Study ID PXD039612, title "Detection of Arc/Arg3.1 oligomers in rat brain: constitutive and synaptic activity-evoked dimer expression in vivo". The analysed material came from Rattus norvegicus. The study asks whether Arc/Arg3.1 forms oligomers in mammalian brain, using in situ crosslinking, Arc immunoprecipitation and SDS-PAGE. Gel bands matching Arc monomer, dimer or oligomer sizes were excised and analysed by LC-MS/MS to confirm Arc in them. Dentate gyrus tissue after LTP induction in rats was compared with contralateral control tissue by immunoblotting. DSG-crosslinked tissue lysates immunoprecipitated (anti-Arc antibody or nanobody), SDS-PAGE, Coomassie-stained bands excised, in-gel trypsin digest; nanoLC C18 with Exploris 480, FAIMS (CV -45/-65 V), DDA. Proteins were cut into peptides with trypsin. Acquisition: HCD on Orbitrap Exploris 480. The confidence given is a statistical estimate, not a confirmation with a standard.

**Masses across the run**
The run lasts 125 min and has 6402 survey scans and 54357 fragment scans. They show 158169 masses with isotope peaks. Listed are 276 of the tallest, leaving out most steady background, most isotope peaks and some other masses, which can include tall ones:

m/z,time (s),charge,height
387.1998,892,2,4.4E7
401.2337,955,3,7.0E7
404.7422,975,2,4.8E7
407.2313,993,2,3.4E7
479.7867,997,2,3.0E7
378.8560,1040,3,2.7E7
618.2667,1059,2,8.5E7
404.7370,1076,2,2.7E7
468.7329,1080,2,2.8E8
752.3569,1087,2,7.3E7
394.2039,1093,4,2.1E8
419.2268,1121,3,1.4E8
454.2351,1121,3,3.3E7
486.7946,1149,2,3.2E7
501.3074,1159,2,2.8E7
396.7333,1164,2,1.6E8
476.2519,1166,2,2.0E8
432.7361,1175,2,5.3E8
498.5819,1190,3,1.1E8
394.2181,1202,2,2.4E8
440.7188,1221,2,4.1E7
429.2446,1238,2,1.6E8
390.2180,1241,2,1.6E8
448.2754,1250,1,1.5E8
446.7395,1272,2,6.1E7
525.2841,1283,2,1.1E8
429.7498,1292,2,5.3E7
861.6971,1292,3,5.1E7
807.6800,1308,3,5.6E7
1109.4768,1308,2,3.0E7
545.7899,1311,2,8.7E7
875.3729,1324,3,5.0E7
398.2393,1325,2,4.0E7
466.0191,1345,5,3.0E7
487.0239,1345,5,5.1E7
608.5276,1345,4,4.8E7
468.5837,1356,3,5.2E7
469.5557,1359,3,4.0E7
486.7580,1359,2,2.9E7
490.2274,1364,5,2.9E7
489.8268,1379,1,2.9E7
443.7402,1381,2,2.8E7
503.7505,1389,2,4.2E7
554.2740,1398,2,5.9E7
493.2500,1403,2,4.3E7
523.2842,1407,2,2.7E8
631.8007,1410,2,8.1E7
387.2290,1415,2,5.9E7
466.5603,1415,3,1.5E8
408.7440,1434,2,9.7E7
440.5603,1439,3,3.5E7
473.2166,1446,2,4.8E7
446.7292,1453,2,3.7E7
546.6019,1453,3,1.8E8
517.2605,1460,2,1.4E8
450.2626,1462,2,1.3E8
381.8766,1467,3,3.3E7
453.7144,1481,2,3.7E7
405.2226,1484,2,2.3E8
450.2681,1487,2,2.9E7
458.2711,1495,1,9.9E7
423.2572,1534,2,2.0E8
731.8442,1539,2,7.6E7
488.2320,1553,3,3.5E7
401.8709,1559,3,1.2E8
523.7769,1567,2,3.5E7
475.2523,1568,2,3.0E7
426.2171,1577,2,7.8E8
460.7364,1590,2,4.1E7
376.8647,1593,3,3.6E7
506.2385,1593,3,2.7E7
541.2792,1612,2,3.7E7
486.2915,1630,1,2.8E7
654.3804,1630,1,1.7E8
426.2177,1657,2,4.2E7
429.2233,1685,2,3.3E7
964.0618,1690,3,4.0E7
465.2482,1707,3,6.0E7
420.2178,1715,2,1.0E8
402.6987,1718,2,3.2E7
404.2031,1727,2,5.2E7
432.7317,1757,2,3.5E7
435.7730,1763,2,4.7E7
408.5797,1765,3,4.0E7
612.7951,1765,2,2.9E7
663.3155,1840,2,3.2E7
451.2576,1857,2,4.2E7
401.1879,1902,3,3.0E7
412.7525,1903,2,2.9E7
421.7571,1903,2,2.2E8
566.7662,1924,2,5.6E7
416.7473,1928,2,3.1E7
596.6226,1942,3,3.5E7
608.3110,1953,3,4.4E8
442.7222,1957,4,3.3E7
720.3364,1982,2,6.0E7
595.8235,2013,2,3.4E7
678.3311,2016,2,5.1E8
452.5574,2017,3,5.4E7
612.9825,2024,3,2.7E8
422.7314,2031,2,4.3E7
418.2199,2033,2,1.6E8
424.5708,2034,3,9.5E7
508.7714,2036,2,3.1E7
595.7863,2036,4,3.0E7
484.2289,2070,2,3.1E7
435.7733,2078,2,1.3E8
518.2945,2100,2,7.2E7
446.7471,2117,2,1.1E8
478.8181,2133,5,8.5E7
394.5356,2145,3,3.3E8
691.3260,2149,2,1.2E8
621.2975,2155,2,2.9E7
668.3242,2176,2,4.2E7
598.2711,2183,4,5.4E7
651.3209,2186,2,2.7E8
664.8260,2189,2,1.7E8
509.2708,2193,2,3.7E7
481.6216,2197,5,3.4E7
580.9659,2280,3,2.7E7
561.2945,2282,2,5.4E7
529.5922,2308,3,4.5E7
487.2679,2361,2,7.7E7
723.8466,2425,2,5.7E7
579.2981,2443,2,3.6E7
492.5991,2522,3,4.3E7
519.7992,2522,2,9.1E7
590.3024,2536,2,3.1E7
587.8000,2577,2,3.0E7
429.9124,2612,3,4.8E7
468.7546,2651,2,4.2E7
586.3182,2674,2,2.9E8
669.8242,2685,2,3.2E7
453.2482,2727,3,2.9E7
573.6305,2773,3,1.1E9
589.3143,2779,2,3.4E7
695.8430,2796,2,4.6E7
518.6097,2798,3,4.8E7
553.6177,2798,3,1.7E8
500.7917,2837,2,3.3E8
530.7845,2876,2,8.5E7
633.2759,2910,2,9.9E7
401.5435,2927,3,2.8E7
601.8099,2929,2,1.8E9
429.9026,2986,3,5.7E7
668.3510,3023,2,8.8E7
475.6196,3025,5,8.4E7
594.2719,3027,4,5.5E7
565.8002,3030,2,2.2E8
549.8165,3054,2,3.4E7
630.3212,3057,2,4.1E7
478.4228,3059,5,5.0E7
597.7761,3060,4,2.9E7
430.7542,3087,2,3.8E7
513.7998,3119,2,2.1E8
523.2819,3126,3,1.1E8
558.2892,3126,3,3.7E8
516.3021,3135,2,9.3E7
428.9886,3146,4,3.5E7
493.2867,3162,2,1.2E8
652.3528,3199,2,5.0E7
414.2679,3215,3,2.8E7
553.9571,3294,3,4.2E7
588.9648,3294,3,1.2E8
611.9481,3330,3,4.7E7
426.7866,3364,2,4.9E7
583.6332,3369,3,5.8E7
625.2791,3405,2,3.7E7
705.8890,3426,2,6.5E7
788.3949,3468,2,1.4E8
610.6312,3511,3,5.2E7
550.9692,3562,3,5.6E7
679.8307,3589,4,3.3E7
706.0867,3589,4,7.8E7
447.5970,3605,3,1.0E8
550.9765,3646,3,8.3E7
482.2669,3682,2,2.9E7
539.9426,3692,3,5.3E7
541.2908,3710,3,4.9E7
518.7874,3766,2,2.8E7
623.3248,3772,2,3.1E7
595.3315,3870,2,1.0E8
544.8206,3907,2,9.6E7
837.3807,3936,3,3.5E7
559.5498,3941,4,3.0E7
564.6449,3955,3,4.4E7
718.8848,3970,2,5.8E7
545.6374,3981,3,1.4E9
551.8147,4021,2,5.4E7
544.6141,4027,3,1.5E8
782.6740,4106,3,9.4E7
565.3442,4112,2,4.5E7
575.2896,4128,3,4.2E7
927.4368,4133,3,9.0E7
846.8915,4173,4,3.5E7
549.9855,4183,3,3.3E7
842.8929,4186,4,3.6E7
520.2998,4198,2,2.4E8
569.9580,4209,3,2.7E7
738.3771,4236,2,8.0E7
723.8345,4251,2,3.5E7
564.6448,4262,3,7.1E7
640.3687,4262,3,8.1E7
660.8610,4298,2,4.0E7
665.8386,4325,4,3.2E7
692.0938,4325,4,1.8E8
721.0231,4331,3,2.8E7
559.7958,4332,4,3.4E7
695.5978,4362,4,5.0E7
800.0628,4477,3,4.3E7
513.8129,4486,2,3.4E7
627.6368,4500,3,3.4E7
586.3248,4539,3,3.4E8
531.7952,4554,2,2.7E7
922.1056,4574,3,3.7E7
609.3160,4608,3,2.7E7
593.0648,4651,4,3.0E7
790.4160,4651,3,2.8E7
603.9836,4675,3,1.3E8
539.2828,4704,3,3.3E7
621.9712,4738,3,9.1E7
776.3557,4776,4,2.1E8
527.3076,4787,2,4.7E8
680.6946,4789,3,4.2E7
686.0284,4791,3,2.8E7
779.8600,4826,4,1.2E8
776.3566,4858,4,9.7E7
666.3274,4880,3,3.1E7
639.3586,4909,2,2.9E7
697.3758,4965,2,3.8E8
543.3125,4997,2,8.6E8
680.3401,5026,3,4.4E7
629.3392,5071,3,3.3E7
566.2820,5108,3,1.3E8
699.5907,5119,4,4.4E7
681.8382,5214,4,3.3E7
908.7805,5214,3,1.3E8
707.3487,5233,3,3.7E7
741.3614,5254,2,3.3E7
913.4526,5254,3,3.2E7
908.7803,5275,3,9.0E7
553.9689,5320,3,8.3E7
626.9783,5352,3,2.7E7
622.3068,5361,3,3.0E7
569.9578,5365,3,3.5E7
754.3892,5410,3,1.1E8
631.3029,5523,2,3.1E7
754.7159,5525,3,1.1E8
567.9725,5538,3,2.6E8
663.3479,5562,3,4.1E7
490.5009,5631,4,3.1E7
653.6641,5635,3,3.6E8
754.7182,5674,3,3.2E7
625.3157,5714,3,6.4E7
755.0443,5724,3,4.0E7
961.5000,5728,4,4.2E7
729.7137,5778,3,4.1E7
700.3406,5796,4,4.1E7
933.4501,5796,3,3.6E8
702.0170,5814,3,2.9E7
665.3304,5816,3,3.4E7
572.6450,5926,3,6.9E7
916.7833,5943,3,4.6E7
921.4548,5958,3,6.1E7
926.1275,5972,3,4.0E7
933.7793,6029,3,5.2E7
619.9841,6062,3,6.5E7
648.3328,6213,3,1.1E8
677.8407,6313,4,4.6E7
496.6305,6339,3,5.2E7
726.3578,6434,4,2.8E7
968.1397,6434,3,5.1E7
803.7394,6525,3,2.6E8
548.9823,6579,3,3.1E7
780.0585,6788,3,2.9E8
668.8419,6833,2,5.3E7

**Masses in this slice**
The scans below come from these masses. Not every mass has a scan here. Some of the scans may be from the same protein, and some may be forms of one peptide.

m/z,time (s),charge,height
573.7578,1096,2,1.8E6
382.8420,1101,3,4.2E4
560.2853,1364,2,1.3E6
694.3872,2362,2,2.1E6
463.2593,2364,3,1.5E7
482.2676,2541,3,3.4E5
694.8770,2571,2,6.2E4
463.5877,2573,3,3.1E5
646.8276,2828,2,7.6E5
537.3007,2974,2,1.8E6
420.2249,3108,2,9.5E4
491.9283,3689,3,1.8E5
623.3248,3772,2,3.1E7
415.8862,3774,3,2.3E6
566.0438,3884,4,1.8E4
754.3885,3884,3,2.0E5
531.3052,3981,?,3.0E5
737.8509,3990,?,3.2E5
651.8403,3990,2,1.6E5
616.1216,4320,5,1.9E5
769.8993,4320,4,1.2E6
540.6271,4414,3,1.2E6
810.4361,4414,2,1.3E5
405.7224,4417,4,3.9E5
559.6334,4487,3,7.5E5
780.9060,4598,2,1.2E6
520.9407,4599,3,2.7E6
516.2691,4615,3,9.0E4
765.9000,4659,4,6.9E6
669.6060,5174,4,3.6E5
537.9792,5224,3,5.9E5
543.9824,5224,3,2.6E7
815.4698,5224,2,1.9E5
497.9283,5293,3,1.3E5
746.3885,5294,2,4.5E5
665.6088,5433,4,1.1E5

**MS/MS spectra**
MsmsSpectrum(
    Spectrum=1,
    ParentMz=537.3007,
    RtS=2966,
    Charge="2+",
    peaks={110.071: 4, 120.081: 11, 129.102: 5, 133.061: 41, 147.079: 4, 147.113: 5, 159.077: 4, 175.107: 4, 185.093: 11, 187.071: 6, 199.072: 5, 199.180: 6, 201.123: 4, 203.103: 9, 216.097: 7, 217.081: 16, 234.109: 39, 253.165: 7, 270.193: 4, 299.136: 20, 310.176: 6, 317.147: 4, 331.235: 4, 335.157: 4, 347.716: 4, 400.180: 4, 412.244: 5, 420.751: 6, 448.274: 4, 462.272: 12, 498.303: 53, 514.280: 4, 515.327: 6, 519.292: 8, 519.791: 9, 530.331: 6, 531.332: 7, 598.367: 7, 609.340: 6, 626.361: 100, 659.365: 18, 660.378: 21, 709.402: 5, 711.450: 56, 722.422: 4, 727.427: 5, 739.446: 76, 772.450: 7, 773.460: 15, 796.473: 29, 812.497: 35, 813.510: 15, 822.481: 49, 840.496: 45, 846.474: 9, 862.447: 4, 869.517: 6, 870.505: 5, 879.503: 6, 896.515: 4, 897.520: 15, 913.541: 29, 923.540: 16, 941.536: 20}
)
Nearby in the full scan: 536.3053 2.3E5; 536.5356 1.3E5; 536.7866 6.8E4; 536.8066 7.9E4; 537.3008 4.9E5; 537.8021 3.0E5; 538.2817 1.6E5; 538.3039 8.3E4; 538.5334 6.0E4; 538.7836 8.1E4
Rank 1: LRLDQLTTN 99%
From: Glial fibrillary acidic protein (Gfap, P47819)
Peak annotations: y1 at 133.061; TT-CO internal at 175.107; TT-H2O internal at 185.093; TT internal at 203.103; y2-H2O at 216.097; y2-NH3 at 217.081; y2 at 234.109; b2-NH3 at 253.165; b2 at 270.193; y3-H2O at 317.147; y3 at 335.157; b7^2 at 420.751; b8-H2O^2 at 462.272; b4 at 498.303; a5 at 598.367; b5-NH3 at 609.340; b5 at 626.361; a6 at 711.450; b6-NH3 at 722.422; b6 at 739.446; a7 at 812.497; b7-H2O at 822.481; b7 at 840.496; a8 at 913.541; b8-H2O at 923.540; b8 at 941.536

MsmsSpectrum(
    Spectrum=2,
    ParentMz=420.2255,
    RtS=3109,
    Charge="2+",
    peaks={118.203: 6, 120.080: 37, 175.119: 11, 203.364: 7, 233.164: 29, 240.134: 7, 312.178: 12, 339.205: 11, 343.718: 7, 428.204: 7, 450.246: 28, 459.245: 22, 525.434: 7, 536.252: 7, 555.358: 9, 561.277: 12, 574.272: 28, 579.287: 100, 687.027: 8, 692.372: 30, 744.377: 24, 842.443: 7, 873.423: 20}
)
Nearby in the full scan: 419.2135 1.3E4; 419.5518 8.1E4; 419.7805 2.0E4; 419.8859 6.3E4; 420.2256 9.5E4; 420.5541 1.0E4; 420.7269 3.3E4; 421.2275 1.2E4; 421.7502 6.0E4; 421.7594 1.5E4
Rank 1: FLEAFGR 98%
From: Serine/threonine-protein kinase Kist (Uhmk1, Q63285)
Peak annotations: immonium F at 120.080; y1 at 175.119; a2 at 233.164; y4 at 450.246; y5-H2O at 561.277; y5 at 579.287; y6 at 692.372

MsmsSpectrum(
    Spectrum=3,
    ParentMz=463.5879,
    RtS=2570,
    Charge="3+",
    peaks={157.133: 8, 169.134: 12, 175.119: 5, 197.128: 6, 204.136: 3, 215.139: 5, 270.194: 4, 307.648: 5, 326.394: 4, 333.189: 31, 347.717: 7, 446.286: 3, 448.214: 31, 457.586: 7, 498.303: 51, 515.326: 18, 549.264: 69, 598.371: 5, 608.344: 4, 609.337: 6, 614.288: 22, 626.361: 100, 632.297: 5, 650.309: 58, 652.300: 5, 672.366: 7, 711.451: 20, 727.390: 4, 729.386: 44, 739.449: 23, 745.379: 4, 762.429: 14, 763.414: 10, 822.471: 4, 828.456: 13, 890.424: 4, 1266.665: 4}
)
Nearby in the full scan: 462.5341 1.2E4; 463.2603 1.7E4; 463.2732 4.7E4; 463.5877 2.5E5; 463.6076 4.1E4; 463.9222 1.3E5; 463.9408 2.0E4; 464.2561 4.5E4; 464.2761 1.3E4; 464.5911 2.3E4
Against scan 1, this peptide measures about 315.16 Da heavier. The peaks in common include scan 1's b2, b4, b5 and b6. Shifted by that mass: that scan's y1 to 448.214 (y4 here), y2 to 549.264 (y5 here), y3 to 650.309 (y6 here).
Rank 1: LRLDQLTTN(deam)SAR 99%
From: Glial fibrillary acidic protein (Gfap, P47819)
Peak annotations: y1 at 175.119; LT-H2O internal at 197.128; LT internal at 215.139; b2 at 270.194; y3 at 333.189; y4 at 448.214; p-H2O^3 at 457.586; b4 at 498.303; y5 at 549.264; a5 at 598.371; b5-H2O at 608.344; b5-NH3 at 609.337; b5 at 626.361; y6-H2O at 632.297; y6 at 650.309; a6 at 711.451; b6 at 739.449; y7-H2O at 745.379

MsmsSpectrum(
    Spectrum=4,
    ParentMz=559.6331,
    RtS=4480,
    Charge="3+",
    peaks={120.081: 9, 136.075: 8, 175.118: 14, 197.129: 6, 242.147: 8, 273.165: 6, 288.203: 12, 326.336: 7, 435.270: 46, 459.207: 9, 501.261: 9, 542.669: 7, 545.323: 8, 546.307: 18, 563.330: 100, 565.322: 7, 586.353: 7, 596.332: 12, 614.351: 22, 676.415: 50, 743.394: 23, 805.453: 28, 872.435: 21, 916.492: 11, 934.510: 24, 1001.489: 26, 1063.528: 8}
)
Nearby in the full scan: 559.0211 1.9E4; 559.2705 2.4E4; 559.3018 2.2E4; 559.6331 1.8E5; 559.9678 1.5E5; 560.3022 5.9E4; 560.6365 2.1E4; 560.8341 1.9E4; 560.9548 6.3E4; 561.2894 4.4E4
Rank 1: (cam)-KVESLEEEIQFLR 65% / K(cam)VESLEEEIQFLR 5%
From: Glial fibrillary acidic protein (Gfap, P47819), if the peptide is right
Peak annotations (best match): immonium F at 120.081; y1 at 175.118; y2 at 288.203; y3 at 435.270; ESLE internal at 459.207; b4 at 501.261; y4-NH3 at 546.307; y4 at 563.330; a5 at 586.353; b5-H2O at 596.332; b5 at 614.351; y5 at 676.415; b6 at 743.394; y6 at 805.453; b7 at 872.435; y7-H2O at 916.492; y7 at 934.510; b8 at 1001.489; y8 at 1063.528

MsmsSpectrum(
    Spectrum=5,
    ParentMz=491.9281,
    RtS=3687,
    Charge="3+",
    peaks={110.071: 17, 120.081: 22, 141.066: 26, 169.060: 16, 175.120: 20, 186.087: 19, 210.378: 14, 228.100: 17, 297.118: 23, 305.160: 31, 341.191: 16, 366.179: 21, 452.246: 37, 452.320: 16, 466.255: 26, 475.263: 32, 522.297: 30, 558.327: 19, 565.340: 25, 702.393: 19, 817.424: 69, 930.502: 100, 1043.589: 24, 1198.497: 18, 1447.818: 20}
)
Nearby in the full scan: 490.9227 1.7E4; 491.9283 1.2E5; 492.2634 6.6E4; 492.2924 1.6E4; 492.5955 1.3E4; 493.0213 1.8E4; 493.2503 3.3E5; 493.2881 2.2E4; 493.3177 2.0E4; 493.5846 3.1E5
Rank 1: ANSSAIIDHIFASK 99%
From: Serine/threonine-protein kinase Kist (Uhmk1, Q63285)
Peak annotations: immonium H at 110.071; immonium F at 120.081; b2-NH3 at 169.060; b2 at 186.087; IDH internal at 366.179; y4 at 452.246; y9^2 at 522.297; y5 at 565.340; y6 at 702.393; y7 at 817.424; y8 at 930.502; y9 at 1043.589

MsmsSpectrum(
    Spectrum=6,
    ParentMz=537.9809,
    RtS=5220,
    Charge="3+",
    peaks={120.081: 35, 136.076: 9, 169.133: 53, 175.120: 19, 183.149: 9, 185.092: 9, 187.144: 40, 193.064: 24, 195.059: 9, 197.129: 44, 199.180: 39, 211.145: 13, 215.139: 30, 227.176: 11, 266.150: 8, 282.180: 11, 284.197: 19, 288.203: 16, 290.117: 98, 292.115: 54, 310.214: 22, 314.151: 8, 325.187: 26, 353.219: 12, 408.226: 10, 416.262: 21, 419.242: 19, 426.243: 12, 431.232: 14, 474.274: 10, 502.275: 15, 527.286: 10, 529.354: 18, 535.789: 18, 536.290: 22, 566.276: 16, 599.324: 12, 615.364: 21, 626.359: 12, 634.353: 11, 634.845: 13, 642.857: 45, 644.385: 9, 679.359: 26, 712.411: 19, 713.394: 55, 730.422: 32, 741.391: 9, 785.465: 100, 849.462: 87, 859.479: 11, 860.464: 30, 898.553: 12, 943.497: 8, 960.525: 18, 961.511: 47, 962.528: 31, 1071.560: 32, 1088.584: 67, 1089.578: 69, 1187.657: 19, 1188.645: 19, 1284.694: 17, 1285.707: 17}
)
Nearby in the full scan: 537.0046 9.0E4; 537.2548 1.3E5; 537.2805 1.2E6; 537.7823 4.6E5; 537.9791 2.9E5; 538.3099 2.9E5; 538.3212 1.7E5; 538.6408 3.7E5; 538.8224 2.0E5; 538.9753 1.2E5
Rank 1: ITIPVQT(-h2o)FSNLQIR 80% / ITIPVQTFS(-h2o)NLQIR 5%
From: Glial fibrillary acidic protein (Gfap, P47819)
Peak annotations (best match): immonium F at 120.081; y1 at 175.120; IP-CO internal at 183.149; a2 at 187.144; b2-H2O at 197.129; IP internal at 211.145; b2 at 215.139; y2 at 288.203; b3-H2O at 310.214; PVQ internal at 325.187; PVQT(-h2o) internal at 408.226; y3 at 416.262; y9-H2O^2 at 535.789; y9-NH3^2 at 536.290; y5-NH3 at 626.359; y11^2 at 642.857; y6-H2O at 712.411; y6-NH3 at 713.394; y6 at 730.422; y7-H2O at 859.479; y7-NH3 at 860.464; y8-NH3 at 943.497; y8 at 960.525; y9-NH3 at 1071.560; y9 at 1088.584; y9 13C at 1089.578; y10 at 1187.657; y11 at 1284.694; y11 13C at 1285.707

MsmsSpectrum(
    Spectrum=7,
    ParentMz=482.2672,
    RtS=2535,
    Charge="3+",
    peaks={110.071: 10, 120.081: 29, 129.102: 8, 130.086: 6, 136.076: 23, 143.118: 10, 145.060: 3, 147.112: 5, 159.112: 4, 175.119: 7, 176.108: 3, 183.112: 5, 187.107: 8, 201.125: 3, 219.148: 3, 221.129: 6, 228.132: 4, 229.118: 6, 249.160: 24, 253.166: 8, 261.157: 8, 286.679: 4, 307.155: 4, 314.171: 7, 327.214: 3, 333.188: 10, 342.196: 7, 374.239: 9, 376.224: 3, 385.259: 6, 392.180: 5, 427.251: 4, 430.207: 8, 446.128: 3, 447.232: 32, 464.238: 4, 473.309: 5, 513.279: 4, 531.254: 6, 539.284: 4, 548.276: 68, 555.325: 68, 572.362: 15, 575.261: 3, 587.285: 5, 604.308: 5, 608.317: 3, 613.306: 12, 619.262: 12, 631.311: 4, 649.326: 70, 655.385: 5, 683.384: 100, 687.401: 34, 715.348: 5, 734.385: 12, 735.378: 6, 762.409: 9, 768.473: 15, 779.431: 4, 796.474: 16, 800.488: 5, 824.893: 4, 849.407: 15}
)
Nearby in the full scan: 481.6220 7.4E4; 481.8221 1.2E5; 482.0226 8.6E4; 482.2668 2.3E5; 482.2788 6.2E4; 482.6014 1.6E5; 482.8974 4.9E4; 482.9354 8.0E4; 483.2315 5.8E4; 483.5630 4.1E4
Rank 1: (cam)-LRLDQLTTNSAR 40% / LRLD(cam)QLTTNSAR 25%
From: Glial fibrillary acidic protein (Gfap, P47819), if the peptide is right
Peak annotations (best match): a1 at 143.118; y1 at 175.119; LD-CO internal at 201.125; LD internal at 229.118; b2 at 327.214; y3 at 333.188; b5^2 at 342.196; y4-NH3 at 430.207; y4 at 447.232; RLDQ internal at 513.279; y5-NH3 at 531.254; y5 at 548.276; b4 at 555.325; y6-H2O at 631.311; y6 at 649.326; a5 at 655.385; b5 at 683.384; y7 at 762.409; a6 at 768.473; b6 at 796.474

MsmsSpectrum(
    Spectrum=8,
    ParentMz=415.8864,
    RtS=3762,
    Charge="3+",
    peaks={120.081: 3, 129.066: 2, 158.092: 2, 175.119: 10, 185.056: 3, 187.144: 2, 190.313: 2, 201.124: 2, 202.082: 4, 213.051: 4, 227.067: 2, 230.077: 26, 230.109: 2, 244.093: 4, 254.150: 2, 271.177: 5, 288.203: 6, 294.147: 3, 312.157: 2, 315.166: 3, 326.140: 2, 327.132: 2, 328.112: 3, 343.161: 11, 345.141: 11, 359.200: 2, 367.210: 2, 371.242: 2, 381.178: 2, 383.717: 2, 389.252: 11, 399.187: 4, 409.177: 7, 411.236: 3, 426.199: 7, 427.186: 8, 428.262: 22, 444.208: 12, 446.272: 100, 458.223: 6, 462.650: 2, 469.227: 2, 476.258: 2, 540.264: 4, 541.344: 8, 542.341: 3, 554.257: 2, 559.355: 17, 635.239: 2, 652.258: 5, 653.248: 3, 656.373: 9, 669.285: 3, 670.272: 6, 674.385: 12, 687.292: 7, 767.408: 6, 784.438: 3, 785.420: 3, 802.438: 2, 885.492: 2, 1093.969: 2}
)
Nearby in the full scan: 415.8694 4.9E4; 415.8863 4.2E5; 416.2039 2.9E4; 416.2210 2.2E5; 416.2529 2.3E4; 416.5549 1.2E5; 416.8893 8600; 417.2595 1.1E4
Rank 1: DNLTQDLGTLR 99%
From: Glial fibrillary acidic protein (Gfap, P47819)
Peak annotations: y1-NH3 at 158.092; y1 at 175.119; a2 at 202.082; b2-NH3 at 213.051; b2 at 230.077; QD internal at 244.093; y2-NH3 at 271.177; y2 at 288.203; a3 at 315.166; TQD-H2O internal at 327.132; b3 at 343.161; TQD internal at 345.141; y3-H2O at 371.242; y3 at 389.252; b4-H2O at 426.199; b4-NH3 at 427.186; y4-H2O at 428.262; b4 at 444.208; y4 at 446.272; LTQD internal at 458.223; y5-H2O at 541.344; b5-H2O at 554.257; y5 at 559.355; y6-H2O at 656.373; b6-H2O at 669.285; b6-NH3 at 670.272; y6 at 674.385; b6 at 687.292; y7-H2O at 784.438; y7-NH3 at 785.420; y7 at 802.438

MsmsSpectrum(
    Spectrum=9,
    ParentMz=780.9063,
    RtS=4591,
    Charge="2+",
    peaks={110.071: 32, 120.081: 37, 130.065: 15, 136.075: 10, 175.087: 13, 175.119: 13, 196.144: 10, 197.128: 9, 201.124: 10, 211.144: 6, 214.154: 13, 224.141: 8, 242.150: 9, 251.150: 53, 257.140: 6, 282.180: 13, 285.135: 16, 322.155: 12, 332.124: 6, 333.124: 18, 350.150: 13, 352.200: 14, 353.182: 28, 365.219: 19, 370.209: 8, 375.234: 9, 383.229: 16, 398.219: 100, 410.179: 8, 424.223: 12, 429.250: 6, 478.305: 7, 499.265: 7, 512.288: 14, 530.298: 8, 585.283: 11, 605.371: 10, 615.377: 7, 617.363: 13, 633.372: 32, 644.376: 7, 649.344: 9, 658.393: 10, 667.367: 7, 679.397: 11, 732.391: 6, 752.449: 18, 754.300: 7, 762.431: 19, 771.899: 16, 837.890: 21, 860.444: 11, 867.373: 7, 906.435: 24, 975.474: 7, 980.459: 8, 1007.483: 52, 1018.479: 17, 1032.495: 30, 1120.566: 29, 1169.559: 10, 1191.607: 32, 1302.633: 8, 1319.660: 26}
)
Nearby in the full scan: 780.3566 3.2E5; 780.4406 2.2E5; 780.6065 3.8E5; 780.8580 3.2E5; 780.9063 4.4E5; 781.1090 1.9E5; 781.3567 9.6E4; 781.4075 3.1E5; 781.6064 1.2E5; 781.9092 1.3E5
Rank 1: QLQALTC(pam)DLESLR 90%
From: Glial fibrillary acidic protein (Gfap, P47819)
Peak annotations: y1 at 175.119; a2 at 214.154; b2-H2O at 224.141; b2 at 242.150; b3-H2O at 352.200; b3-NH3 at 353.182; b3 at 370.209; y3 at 375.234; b4-NH3 at 424.223; y5 at 617.363; y6 at 732.391; p-H2O^2 at 771.899; y7 at 906.435; y8 at 1007.483; y9 at 1120.566; b10-NH3 at 1169.559; y10 at 1191.607; y11-NH3 at 1302.633; y11 at 1319.660

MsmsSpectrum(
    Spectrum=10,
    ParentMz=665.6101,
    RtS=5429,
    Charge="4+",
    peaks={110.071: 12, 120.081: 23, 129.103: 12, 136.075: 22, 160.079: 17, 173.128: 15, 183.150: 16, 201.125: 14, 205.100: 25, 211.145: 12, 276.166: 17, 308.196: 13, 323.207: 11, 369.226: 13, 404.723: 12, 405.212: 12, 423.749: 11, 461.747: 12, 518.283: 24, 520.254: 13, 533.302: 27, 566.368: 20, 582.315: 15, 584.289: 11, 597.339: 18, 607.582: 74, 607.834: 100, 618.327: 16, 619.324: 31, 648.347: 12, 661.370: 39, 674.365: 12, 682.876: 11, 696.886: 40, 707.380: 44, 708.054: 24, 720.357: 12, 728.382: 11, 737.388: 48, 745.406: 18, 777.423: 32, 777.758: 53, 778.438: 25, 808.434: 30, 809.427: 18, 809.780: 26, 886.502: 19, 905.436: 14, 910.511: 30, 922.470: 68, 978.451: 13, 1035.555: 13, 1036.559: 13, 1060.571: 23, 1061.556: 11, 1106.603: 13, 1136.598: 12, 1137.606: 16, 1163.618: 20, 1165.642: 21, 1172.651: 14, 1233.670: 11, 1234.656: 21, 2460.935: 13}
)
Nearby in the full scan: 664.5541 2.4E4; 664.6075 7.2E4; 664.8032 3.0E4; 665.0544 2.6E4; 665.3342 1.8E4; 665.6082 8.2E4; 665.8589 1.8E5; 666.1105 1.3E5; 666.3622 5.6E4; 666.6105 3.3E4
Rank 1: MTPPLPARVDFSLAGALNAGFKETR 90%
From: Glial fibrillary acidic protein (Gfap, P47819)
Peak annotations: immonium F at 120.081; SL-CO internal at 173.128; PL-CO internal at 183.150; SL internal at 201.125; a2 at 205.100; PL internal at 211.145; y2 at 276.166; PPL internal at 308.196; y7^2 at 404.723; y3 at 405.212; y8^2 at 461.747; y9^2 at 518.283; y4 at 533.302; y11^2 at 582.315; y23^4 at 607.582; y23^4 13C at 607.834; b6-H2O at 619.324; y13^2 at 674.365; y20^3 at 707.380; y6-NH3 at 720.357; y6 at 737.388; b15^2 at 777.423; y7 at 808.434; y23^3 at 809.780; y8-NH3 at 905.436; y8 at 922.470; y9 at 1035.555; y9 13C at 1036.559; y20^2 at 1060.571; b10-NH3 at 1061.556; y10 at 1106.603; y11 at 1163.618; y22^2 at 1165.642; y12 at 1234.656

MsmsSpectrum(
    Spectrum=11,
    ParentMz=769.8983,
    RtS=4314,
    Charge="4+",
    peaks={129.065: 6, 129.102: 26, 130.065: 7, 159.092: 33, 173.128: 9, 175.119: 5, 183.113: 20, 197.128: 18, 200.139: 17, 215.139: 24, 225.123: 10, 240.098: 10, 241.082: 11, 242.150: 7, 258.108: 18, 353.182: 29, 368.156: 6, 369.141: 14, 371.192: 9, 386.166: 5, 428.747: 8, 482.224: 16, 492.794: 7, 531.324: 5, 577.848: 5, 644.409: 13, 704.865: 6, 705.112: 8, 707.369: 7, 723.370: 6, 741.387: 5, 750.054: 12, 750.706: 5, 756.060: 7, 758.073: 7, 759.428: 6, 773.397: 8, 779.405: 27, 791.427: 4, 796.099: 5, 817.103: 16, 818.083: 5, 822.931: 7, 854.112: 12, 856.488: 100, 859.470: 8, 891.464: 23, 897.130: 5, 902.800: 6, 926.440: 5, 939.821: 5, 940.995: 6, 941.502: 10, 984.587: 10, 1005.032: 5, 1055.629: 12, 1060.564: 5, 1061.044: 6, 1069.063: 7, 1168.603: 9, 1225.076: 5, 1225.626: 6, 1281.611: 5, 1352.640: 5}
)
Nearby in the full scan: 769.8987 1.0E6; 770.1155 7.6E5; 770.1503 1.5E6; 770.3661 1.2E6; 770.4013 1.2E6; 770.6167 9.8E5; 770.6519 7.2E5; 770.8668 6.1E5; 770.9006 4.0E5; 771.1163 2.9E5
Rank 1: ELQEQLAQQQVHVEM(ox)DVAKPDLTAALR 98%
From: Glial fibrillary acidic protein (Gfap, P47819)
Peak annotations: y1 at 175.119; AK internal at 200.139; a2 at 215.139; b2-H2O at 225.123; QE-H2O internal at 240.098; LQ internal at 242.150; QE internal at 258.108; b3-H2O at 353.182; QEQ-H2O internal at 368.156; b3 at 371.192; QEQ internal at 386.166; y8^2 at 428.747; b4-H2O at 482.224; y9^2 at 492.794; y5 at 531.324; y11^2 at 577.848; y6 at 644.409; b6-H2O at 723.370; b6 at 741.387; y7 at 759.428; y14^2 at 773.397; y21^3 at 779.405; y22^3 at 817.103; y15^2 at 822.931; y8 at 856.488; y16-CH4SO^2 at 859.470; y16^2 at 891.464; y24^3 at 902.800; y17^2 at 940.995; y17^2 13C at 941.502; y9 at 984.587; y18^2 at 1005.032; y10 at 1055.629; y19^2 at 1069.063; y21^2 at 1168.603

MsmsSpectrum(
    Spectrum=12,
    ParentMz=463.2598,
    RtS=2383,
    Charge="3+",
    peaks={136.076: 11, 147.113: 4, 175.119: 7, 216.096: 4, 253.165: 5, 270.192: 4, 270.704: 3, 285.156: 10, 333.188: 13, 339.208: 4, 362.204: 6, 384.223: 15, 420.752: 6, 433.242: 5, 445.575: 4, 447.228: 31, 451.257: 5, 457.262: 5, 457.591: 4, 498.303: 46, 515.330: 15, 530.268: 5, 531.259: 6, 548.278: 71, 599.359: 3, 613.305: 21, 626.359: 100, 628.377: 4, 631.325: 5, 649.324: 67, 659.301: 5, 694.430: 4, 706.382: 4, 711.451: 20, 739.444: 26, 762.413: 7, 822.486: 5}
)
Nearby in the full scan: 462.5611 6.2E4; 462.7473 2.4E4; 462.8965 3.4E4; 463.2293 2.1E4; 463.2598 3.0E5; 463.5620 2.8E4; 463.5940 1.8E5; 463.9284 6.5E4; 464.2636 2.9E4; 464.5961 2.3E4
Against scan 3, this peptide measures about 0.98 Da lighter. The peaks in common include scan 3's b2, b4, b5, b6, y1 and y3. Moved by the same mass: scan 3's y4 to 447.228, y5 to 548.278, y6 to 649.324.
Rank 1: LRLDQLTTNSAR 99%
From: Glial fibrillary acidic protein (Gfap, P47819)
Peak annotations: y1 at 175.119; TN internal at 216.096; b2-NH3 at 253.165; b2 at 270.192; y3 at 333.188; b7^2 at 420.752; y4 at 447.228; p-H2O^3 at 457.262; b4 at 498.303; y5-H2O at 530.268; y5-NH3 at 531.259; y5 at 548.278; b5 at 626.359; y6 at 649.324; a6 at 711.451; b6 at 739.444; y7 at 762.413; b7-H2O at 822.486

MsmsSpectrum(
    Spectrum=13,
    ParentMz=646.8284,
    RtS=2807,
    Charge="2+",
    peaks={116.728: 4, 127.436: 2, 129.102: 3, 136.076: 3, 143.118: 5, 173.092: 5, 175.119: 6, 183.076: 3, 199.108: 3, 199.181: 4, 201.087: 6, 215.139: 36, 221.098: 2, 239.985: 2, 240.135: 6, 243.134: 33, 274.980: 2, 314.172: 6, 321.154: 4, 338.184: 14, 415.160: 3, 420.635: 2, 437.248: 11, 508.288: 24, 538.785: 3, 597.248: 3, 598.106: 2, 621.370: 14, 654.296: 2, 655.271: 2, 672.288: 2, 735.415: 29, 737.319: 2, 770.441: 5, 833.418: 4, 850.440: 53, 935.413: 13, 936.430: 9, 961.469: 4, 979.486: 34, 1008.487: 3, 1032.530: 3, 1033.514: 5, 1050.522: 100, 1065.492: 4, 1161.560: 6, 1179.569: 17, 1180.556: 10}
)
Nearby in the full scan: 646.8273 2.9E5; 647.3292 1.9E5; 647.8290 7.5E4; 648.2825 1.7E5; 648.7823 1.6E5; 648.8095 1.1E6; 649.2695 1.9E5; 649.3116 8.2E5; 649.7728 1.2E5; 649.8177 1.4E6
Rank 1: LEAEN(deam)NLAVYR 98%
From: Glial fibrillary acidic protein (Gfap, P47819)
Peak annotations: immonium Y at 136.076; EA-CO internal at 173.092; y1 at 175.119; EA-H2O internal at 183.076; EA internal at 201.087; a2 at 215.139; b2 at 243.134; b3 at 314.172; y2-NH3 at 321.154; y2 at 338.184; y3 at 437.248; y4 at 508.288; y5 at 621.370; b6 at 672.288; y6 at 735.415; y7-NH3 at 833.418; y7 at 850.440; y8-H2O at 961.469; y8 at 979.486; y9 at 1050.522; y10-H2O at 1161.560; y10 at 1179.569

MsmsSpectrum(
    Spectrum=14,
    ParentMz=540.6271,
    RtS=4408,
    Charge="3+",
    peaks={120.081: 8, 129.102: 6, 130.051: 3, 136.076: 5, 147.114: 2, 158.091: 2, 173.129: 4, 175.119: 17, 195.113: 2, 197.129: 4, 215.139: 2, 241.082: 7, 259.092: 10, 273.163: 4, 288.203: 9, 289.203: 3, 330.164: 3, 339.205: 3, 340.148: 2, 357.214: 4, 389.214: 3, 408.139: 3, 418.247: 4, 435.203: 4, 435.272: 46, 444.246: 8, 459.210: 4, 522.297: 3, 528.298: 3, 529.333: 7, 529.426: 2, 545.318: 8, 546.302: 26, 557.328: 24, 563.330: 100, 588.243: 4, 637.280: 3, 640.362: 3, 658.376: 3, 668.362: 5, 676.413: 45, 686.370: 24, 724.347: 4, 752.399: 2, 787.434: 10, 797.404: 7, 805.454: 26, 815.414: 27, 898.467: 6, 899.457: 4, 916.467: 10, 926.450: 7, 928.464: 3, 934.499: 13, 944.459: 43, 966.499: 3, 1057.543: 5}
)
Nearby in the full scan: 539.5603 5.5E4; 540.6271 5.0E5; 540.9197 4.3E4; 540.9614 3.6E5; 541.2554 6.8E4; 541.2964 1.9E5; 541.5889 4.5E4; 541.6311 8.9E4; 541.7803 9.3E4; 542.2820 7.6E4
Rank 1: KVESLEEEIQFLR 99%
From: Glial fibrillary acidic protein (Gfap, P47819)
Peak annotations: immonium F at 120.081; y1-NH3 at 158.091; y1 at 175.119; EE-H2O internal at 241.082; EE internal at 259.092; y2 at 288.203; ESL internal at 330.164; b3-H2O at 339.205; b3 at 357.214; y3-NH3 at 418.247; y3 at 435.272; b4 at 444.246; ESLE internal at 459.210; a5 at 529.333; y4-H2O at 545.318; y4-NH3 at 546.302; b5 at 557.328; y4 at 563.330; a6 at 658.376; b6-H2O at 668.362; y5 at 676.413; b6 at 686.370; b7-H2O at 797.404; y6 at 805.454; b7 at 815.414; a8 at 916.467; b8-H2O at 926.450; y7 at 934.499; b8 at 944.459; b9 at 1057.543

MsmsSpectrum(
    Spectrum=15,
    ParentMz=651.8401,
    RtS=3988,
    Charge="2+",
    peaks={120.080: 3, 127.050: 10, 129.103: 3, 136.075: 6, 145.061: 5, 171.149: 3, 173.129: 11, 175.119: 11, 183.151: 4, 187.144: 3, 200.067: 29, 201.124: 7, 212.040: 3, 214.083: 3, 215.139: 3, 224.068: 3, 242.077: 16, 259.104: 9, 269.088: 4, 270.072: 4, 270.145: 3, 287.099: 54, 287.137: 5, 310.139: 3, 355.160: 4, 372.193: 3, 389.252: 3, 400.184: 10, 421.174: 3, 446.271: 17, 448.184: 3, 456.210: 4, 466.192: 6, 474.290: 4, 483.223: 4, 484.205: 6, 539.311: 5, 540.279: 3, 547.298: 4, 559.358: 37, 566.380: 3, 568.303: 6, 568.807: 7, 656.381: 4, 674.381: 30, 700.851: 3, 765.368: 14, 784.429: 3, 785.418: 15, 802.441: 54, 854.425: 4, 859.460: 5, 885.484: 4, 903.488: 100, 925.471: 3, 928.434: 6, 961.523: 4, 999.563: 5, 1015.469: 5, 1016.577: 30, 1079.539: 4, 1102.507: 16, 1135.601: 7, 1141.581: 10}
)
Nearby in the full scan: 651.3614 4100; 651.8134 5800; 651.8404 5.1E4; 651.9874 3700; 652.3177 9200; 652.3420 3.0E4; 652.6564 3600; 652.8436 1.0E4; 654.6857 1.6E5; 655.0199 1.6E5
Rank 1: (cam)-DNLTQDLGTLR 20% / D(cam)NLTQDLGTLR 15%
From: Glial fibrillary acidic protein (Gfap, P47819), if the peptide is right
Peak annotations (best match): a1 at 145.061; y1 at 175.119; LT-CO internal at 187.144; LT internal at 215.139; a2 at 259.104; b2-H2O at 269.088; b2-NH3 at 270.072; b2 at 287.099; a3 at 372.193; y3 at 389.252; b3 at 400.184; y4 at 446.271; b4-H2O at 483.223; b4-NH3 at 484.205; y5 at 559.358; y6-H2O at 656.381; y6 at 674.381; y7-H2O at 784.429; y7-NH3 at 785.418; y7 at 802.441; y8-H2O at 885.484; y8 at 903.488; y9-NH3 at 999.563; b9 at 1015.469; y9 at 1016.577

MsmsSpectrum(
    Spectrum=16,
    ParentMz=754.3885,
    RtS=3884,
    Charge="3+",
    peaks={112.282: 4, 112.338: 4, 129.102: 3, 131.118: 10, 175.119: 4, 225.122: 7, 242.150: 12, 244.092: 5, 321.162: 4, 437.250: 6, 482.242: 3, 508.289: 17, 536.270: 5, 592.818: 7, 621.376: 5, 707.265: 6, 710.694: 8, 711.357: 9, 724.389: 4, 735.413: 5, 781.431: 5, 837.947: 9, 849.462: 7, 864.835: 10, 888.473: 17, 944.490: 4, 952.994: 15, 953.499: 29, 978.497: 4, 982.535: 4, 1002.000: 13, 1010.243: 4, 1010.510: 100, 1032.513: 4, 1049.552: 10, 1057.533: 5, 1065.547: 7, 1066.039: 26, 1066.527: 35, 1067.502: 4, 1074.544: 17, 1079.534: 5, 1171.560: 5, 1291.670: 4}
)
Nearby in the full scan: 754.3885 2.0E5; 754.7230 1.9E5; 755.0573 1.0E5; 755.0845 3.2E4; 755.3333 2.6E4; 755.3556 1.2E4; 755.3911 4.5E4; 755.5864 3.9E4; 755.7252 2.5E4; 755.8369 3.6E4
Relative to scan 13, the neutral mass is about 968.50 Da heavier. Shared peaks include scan 13's y1, y3, y4, y5 and y6.
Rank 1: LQDETNLRLEAENNLAVYR 99%
From: Glial fibrillary acidic protein (Gfap, P47819)
Peak annotations: y1 at 175.119; b2-NH3 at 225.122; b2 at 242.150; QD internal at 244.092; y2-NH3 at 321.162; y3 at 437.250; y4 at 508.289; y5 at 621.376; y12^2 at 724.389; y6 at 735.413; y14^2 at 837.947; y7 at 849.462; y15^2 at 888.473; y16-NH3^2 at 944.490; y16^2 at 952.994; b17-H2O^2 at 953.499; y8 at 978.497; y17-NH3^2 at 1002.000; y17^2 at 1010.510; y9-NH3 at 1032.513; y9 at 1049.552; y18-H2O^2 at 1065.547; y18-NH3^2 at 1066.039; y18^2 at 1074.544; y11 at 1291.670

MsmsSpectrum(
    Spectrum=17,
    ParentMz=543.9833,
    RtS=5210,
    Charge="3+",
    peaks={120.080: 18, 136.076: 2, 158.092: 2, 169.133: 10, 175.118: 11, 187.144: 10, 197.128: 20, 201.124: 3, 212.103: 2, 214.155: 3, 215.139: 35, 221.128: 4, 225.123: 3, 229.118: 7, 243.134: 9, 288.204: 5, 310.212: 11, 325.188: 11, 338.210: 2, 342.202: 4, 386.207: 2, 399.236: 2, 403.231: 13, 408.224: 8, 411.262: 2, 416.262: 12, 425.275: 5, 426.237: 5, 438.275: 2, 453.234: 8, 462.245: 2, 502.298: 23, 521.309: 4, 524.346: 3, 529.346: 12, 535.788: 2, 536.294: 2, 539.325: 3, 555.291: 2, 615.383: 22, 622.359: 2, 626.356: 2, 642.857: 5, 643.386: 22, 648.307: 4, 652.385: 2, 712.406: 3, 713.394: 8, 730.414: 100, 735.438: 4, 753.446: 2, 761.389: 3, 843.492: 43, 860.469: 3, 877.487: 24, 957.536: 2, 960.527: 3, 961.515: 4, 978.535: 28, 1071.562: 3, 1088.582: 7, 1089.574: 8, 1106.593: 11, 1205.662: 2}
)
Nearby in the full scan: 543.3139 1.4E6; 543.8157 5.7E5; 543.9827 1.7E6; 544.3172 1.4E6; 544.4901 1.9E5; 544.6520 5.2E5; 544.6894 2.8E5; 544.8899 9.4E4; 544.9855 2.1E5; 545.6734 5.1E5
Rank 1: ITIPVQTFSNLQIR 99%
From: Glial fibrillary acidic protein (Gfap, P47819)
Peak annotations: immonium F at 120.080; y1-NH3 at 158.092; y1 at 175.118; a2 at 187.144; b2-H2O at 197.128; b2 at 215.139; y2 at 288.204; b3-H2O at 310.212; PVQ internal at 325.188; y3-NH3 at 399.236; TIPV internal at 411.262; y3 at 416.262; b4 at 425.275; PVQT internal at 426.237; b5 at 524.346; y4 at 529.346; y5-NH3 at 626.356; y11-H2O^2 at 642.857; y5 at 643.386; y6-H2O at 712.406; y6-NH3 at 713.394; y6 at 730.414; b7-H2O at 735.438; b7 at 753.446; y7-NH3 at 860.469; y7 at 877.487; y8-H2O at 960.527; y8-NH3 at 961.515; y8 at 978.535; y9-H2O at 1088.582; y9-NH3 at 1089.574; y9 at 1106.593; y10 at 1205.662
Likely also present: EIIDLVLDR (2+), giving b2 at 243.134; y3 at 403.231; y4 at 502.298; y5 at 615.383; y7 at 843.492

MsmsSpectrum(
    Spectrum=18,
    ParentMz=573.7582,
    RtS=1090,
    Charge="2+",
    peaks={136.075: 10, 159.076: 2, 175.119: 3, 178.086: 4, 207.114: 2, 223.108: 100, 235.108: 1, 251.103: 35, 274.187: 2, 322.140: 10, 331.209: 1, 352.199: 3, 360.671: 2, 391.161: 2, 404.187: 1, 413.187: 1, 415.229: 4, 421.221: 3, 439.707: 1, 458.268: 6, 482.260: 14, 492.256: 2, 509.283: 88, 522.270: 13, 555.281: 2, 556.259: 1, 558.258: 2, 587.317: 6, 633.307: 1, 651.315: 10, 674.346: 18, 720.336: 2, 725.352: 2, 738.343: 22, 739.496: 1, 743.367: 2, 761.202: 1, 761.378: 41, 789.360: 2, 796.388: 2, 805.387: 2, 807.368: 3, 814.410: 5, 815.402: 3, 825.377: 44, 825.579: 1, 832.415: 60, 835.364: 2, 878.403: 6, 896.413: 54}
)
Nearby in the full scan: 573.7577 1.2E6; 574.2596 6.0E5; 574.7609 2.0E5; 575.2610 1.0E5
Rank 1: SYASSETM(ox)VR 99%
From: Glial fibrillary acidic protein (Gfap, P47819)
Peak annotations: immonium Y at 136.075; AS internal at 159.076; y1 at 175.119; YA-CO internal at 207.114; a2 at 223.108; YA internal at 235.108; b2 at 251.103; y2 at 274.187; b3 at 322.140; y6-H2O^2 at 360.671; b4-H2O at 391.161; y7-H2O^2 at 404.187; y7^2 at 413.187; y3 at 421.221; y8-H2O^2 at 439.707; y4 at 522.270; y5-CH4SO at 587.317; y5-H2O at 633.307; y5 at 651.315; y6-CH4SO at 674.346; y6-H2O at 720.336; y6 at 738.343; y7-CH4SO at 761.378; y7-H2O at 807.368; y7 at 825.377; y8-CH4SO at 832.415; y8-H2O at 878.403; y8 at 896.413

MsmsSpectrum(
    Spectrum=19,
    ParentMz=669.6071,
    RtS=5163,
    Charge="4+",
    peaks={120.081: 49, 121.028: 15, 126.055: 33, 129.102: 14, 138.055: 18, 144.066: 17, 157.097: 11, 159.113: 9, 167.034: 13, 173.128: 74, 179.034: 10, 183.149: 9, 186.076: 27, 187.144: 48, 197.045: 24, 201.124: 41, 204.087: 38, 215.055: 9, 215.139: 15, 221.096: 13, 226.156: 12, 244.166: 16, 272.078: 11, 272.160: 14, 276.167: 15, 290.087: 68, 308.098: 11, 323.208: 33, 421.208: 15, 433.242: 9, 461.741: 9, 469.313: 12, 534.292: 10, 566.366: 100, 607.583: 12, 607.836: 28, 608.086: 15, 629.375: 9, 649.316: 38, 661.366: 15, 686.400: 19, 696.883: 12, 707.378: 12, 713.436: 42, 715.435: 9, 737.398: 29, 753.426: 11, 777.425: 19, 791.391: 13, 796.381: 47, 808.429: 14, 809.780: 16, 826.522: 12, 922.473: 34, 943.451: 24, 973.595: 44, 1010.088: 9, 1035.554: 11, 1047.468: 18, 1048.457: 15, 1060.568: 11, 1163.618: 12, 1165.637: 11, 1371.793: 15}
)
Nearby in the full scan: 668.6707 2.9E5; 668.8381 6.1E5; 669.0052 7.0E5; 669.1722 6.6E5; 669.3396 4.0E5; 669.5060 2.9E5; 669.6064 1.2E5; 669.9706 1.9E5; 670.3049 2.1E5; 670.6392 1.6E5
Compared with scan 10, this peptide measures about 15.99 Da heavier. The peaks in common include scan 10's y8^2, y9, y11, y20^2, y20^3, y22^2, y23^3 and y23^4.
Rank 1: M(ox)TPPLPARVDFSLAGALNAGFKETR 90%
From: Glial fibrillary acidic protein (Gfap, P47819)
Peak annotations: immonium F at 120.081; a2 at 221.096; y2 at 276.167; y8^2 at 461.741; y23^4 at 607.583; y23^4 13C at 607.836; y23^4 13C2 at 608.086; y20^3 at 707.378; y6 at 737.398; y22^3 at 777.425; y7 at 808.429; y23^3 at 809.780; y8 at 922.473; y9 at 1035.554; y20^2 at 1060.568; y11 at 1163.618; y22^2 at 1165.637

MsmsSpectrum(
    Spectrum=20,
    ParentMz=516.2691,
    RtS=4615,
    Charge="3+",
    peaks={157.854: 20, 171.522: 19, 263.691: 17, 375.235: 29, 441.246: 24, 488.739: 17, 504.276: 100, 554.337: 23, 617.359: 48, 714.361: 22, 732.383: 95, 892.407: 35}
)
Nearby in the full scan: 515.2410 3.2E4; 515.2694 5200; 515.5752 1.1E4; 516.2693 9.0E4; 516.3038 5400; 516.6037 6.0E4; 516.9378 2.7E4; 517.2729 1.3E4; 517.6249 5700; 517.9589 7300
Relative to scan 9, the neutral mass is about 14.01 Da lighter. The peaks in common include scan 9's y3, y5 and y6. Moved by the same mass: scan 9's y7 to 892.407.
Rank 1: QLQALTC(cam)DLESLR 99%
From: Glial fibrillary acidic protein (Gfap, P47819)
Peak annotations: y3 at 375.235; b4 at 441.246; y4 at 504.276; b5 at 554.337; y5 at 617.359; y6 at 732.383; y7 at 892.407

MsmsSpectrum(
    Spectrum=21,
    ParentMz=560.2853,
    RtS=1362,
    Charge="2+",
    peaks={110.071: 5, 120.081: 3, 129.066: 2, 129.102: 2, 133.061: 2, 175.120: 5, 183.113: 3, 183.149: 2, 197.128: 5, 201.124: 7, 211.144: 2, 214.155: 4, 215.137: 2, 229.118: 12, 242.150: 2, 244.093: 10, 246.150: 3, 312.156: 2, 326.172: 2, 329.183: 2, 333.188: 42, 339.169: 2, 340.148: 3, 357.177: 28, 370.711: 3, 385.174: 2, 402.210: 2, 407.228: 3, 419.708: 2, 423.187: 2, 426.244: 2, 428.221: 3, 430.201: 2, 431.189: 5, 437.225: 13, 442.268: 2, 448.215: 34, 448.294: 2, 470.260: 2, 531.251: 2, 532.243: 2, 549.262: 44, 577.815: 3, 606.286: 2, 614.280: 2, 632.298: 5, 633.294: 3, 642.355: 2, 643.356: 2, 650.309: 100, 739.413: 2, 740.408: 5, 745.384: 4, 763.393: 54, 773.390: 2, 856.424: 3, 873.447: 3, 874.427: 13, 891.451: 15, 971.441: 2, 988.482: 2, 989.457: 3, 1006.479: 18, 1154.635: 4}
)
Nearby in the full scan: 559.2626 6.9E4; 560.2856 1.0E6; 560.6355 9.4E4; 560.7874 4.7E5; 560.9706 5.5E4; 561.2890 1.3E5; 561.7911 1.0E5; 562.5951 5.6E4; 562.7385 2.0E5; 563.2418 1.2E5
Against scan 3, the neutral mass is about 269.19 Da lighter. Recurring here: that scan's y1, y3, y4, y5 and y6. Moved by the same mass: scan 3's b4 to 229.118 (b2 here), b5 to 357.177 (b3 here), b6 to 470.260 (b4 here).
Rank 1: LDQLTTN(deam)SAR 95%
From: Glial fibrillary acidic protein (Gfap, P47819)
Peak annotations: y1 at 175.120; LT-H2O internal at 197.128; a2 at 201.124; QL-CO internal at 214.155; LT internal at 215.137; b2 at 229.118; QL internal at 242.150; DQ internal at 244.093; a3 at 329.183; y3 at 333.188; b3-H2O at 339.169; b3-NH3 at 340.148; b3 at 357.177; y4-H2O at 430.201; y4-NH3 at 431.189; y8-H2O^2 at 437.225; a4 at 442.268; y4 at 448.215; b4 at 470.260; y5-H2O at 531.251; y5 at 549.262; y6-H2O at 632.298; y6 at 650.309; y7-H2O at 745.384; y7 at 763.393; y8-H2O at 873.447; y8 at 891.451; y9-NH3 at 989.457; y9 at 1006.479

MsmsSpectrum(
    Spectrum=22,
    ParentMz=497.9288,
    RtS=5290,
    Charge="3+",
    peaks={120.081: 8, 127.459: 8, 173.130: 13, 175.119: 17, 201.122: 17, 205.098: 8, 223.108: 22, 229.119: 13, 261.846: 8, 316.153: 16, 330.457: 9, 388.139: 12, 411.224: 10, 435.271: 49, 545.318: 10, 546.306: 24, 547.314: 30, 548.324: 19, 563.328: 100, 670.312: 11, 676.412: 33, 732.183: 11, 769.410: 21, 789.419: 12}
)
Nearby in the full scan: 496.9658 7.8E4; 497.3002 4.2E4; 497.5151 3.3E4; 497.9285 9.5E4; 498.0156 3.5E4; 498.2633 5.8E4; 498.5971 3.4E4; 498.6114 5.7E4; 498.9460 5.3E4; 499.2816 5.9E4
Relative to scan 14, the neutral mass is about 128.09 Da lighter. The peaks in common include scan 14's y1, y3, y4 and y5. Moved by the same mass: that scan's b3 to 229.119 (b2 here), b4 to 316.153 (b3 here).
Rank 1: VESLEEEIQFLR 99%
From: Glial fibrillary acidic protein (Gfap, P47819)
Peak annotations: immonium F at 120.081; y1 at 175.119; a2 at 201.122; b2 at 229.119; b3 at 316.153; EEE internal at 388.139; b4-H2O at 411.224; y3 at 435.271; y4-H2O at 545.318; y4-NH3 at 546.306; y4 at 563.328; y5 at 676.412

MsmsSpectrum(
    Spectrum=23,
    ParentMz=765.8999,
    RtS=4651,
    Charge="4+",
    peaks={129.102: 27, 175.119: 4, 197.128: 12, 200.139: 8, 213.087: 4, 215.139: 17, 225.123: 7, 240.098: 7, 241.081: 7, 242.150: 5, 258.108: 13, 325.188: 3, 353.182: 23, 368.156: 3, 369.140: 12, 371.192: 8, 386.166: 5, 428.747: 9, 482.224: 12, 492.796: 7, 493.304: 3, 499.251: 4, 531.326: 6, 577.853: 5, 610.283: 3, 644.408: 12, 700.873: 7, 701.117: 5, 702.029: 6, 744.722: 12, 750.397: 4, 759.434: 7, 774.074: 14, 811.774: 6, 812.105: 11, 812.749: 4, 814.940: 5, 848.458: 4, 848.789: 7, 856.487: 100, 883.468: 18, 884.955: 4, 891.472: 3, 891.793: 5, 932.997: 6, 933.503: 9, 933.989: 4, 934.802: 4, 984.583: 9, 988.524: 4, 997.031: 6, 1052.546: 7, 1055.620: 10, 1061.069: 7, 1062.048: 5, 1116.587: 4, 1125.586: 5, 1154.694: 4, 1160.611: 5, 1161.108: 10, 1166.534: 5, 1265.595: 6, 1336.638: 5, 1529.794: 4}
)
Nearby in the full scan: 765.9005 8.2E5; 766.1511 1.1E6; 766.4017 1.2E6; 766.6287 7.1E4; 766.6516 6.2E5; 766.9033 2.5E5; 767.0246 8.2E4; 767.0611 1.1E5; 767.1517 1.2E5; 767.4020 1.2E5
Compared with scan 11, the neutral mass is about 15.99 Da lighter. Shared peaks include that scan's y6, y7, y8, y8^2, y9, y9^2, y10 and y11^2. Shifted by that mass, divided by the ion's charge: that scan's y15^2 to 814.940, y16^2 to 883.468, y17^2 to 932.997, y18^2 to 997.031, y19^2 to 1061.069.
Rank 1: ELQEQLAQQQVHVEMDVAKPDLTAALR 95%
From: Glial fibrillary acidic protein (Gfap, P47819)
Peak annotations: y1 at 175.119; AK internal at 200.139; PD internal at 213.087; a2 at 215.139; b2-H2O at 225.123; QE-H2O internal at 240.098; LQ internal at 242.150; QE internal at 258.108; b3-H2O at 353.182; QEQ-H2O internal at 368.156; b3 at 371.192; QEQ internal at 386.166; y8^2 at 428.747; b4-H2O at 482.224; y9^2 at 492.796; LQEQ internal at 499.251; y5 at 531.326; y11^2 at 577.853; b5-H2O at 610.283; y6 at 644.408; y13^2 at 700.873; y20^3 at 750.397; y7 at 759.434; y21^3 at 774.074; y22^3 at 811.774; y22^3 13C at 812.105; y15^2 at 814.940; y8 at 856.487; y16^2 at 883.468; y17^2 at 932.997; y17^2 13C at 933.503; y9 at 984.583; y18-NH3^2 at 988.524; y18^2 at 997.031; y19-NH3^2 at 1052.546; y10 at 1055.620; y19^2 at 1061.069; y20-NH3^2 at 1116.587; y11 at 1154.694; y21^2 at 1160.611; y21^2 13C at 1161.108; y14 at 1529.794

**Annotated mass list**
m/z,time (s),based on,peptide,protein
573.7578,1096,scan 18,SYASSETM(ox)VR,Gfap
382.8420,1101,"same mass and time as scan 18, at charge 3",SYASSETM(ox)VR,Gfap
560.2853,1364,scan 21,LDQLTTN(deam)SAR,Gfap
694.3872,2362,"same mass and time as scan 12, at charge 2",LRLDQLTTNSAR,Gfap
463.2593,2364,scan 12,LRLDQLTTNSAR,Gfap
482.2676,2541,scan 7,(cam)-LRLDQLTTNSAR (only a guess),"Gfap, if the peptide is right"
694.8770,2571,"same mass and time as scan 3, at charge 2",LRLDQLTTN(deam)SAR,Gfap
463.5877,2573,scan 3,LRLDQLTTN(deam)SAR,Gfap
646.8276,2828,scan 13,LEAEN(deam)NLAVYR,Gfap
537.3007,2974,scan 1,LRLDQLTTN,Gfap
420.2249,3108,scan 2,FLEAFGR,Uhmk1
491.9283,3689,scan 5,ANSSAIIDHIFASK,Uhmk1
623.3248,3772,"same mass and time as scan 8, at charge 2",DNLTQDLGTLR,Gfap
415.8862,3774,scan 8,DNLTQDLGTLR,Gfap
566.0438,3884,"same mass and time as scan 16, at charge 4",LQDETNLRLEAENNLAVYR,Gfap
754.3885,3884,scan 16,LQDETNLRLEAENNLAVYR,Gfap
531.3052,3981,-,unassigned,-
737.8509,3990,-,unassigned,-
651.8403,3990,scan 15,(cam)-DNLTQDLGTLR (only a guess),"Gfap, if the peptide is right"
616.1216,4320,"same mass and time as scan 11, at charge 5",ELQEQLAQQQVHVEM(ox)DVAKPDLTAALR,Gfap
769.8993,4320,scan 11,ELQEQLAQQQVHVEM(ox)DVAKPDLTAALR,Gfap
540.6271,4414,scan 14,KVESLEEEIQFLR,Gfap
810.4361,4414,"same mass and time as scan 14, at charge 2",KVESLEEEIQFLR,Gfap
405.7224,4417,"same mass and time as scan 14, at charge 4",KVESLEEEIQFLR,Gfap
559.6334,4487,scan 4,(cam)-KVESLEEEIQFLR (uncertain),"Gfap, if the peptide is right"
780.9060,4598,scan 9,QLQALTC(pam)DLESLR,Gfap
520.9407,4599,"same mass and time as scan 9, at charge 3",QLQALTC(pam)DLESLR,Gfap
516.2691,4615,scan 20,QLQALTC(cam)DLESLR,Gfap
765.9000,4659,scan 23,ELQEQLAQQQVHVEMDVAKPDLTAALR,Gfap
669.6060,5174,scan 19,M(ox)TPPLPARVDFSLAGALNAGFKETR,Gfap
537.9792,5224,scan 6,ITIPVQT(-h2o)FSNLQIR (site uncertain),Gfap
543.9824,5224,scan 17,ITIPVQTFSNLQIR,Gfap
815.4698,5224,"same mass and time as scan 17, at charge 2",ITIPVQTFSNLQIR,Gfap
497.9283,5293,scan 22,VESLEEEIQFLR,Gfap
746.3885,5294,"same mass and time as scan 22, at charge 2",VESLEEEIQFLR,Gfap
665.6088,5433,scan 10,MTPPLPARVDFSLAGALNAGFKETR,Gfap

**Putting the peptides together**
- Scans 1, 3, 6, 8, 9, 10, 11, 12, 13, 14, 16, 17, 18, 19, 20, 21, 22 and 23: 13 peptides of Glial fibrillary acidic protein (Gfap, P47819). These scans cover residues 12-21, 40-64, 123-134, 140-150, 153-171, 187-199, 208-234, 286-298 and 375-388 of its 430 residues. Scans 4, 7 and 15 may belong here too.
- Scans 2 and 5: 2 peptides of Serine/threonine-protein kinase Kist (Uhmk1, Q63285). These scans cover residues 15-21 and 252-265 of its 419 residues.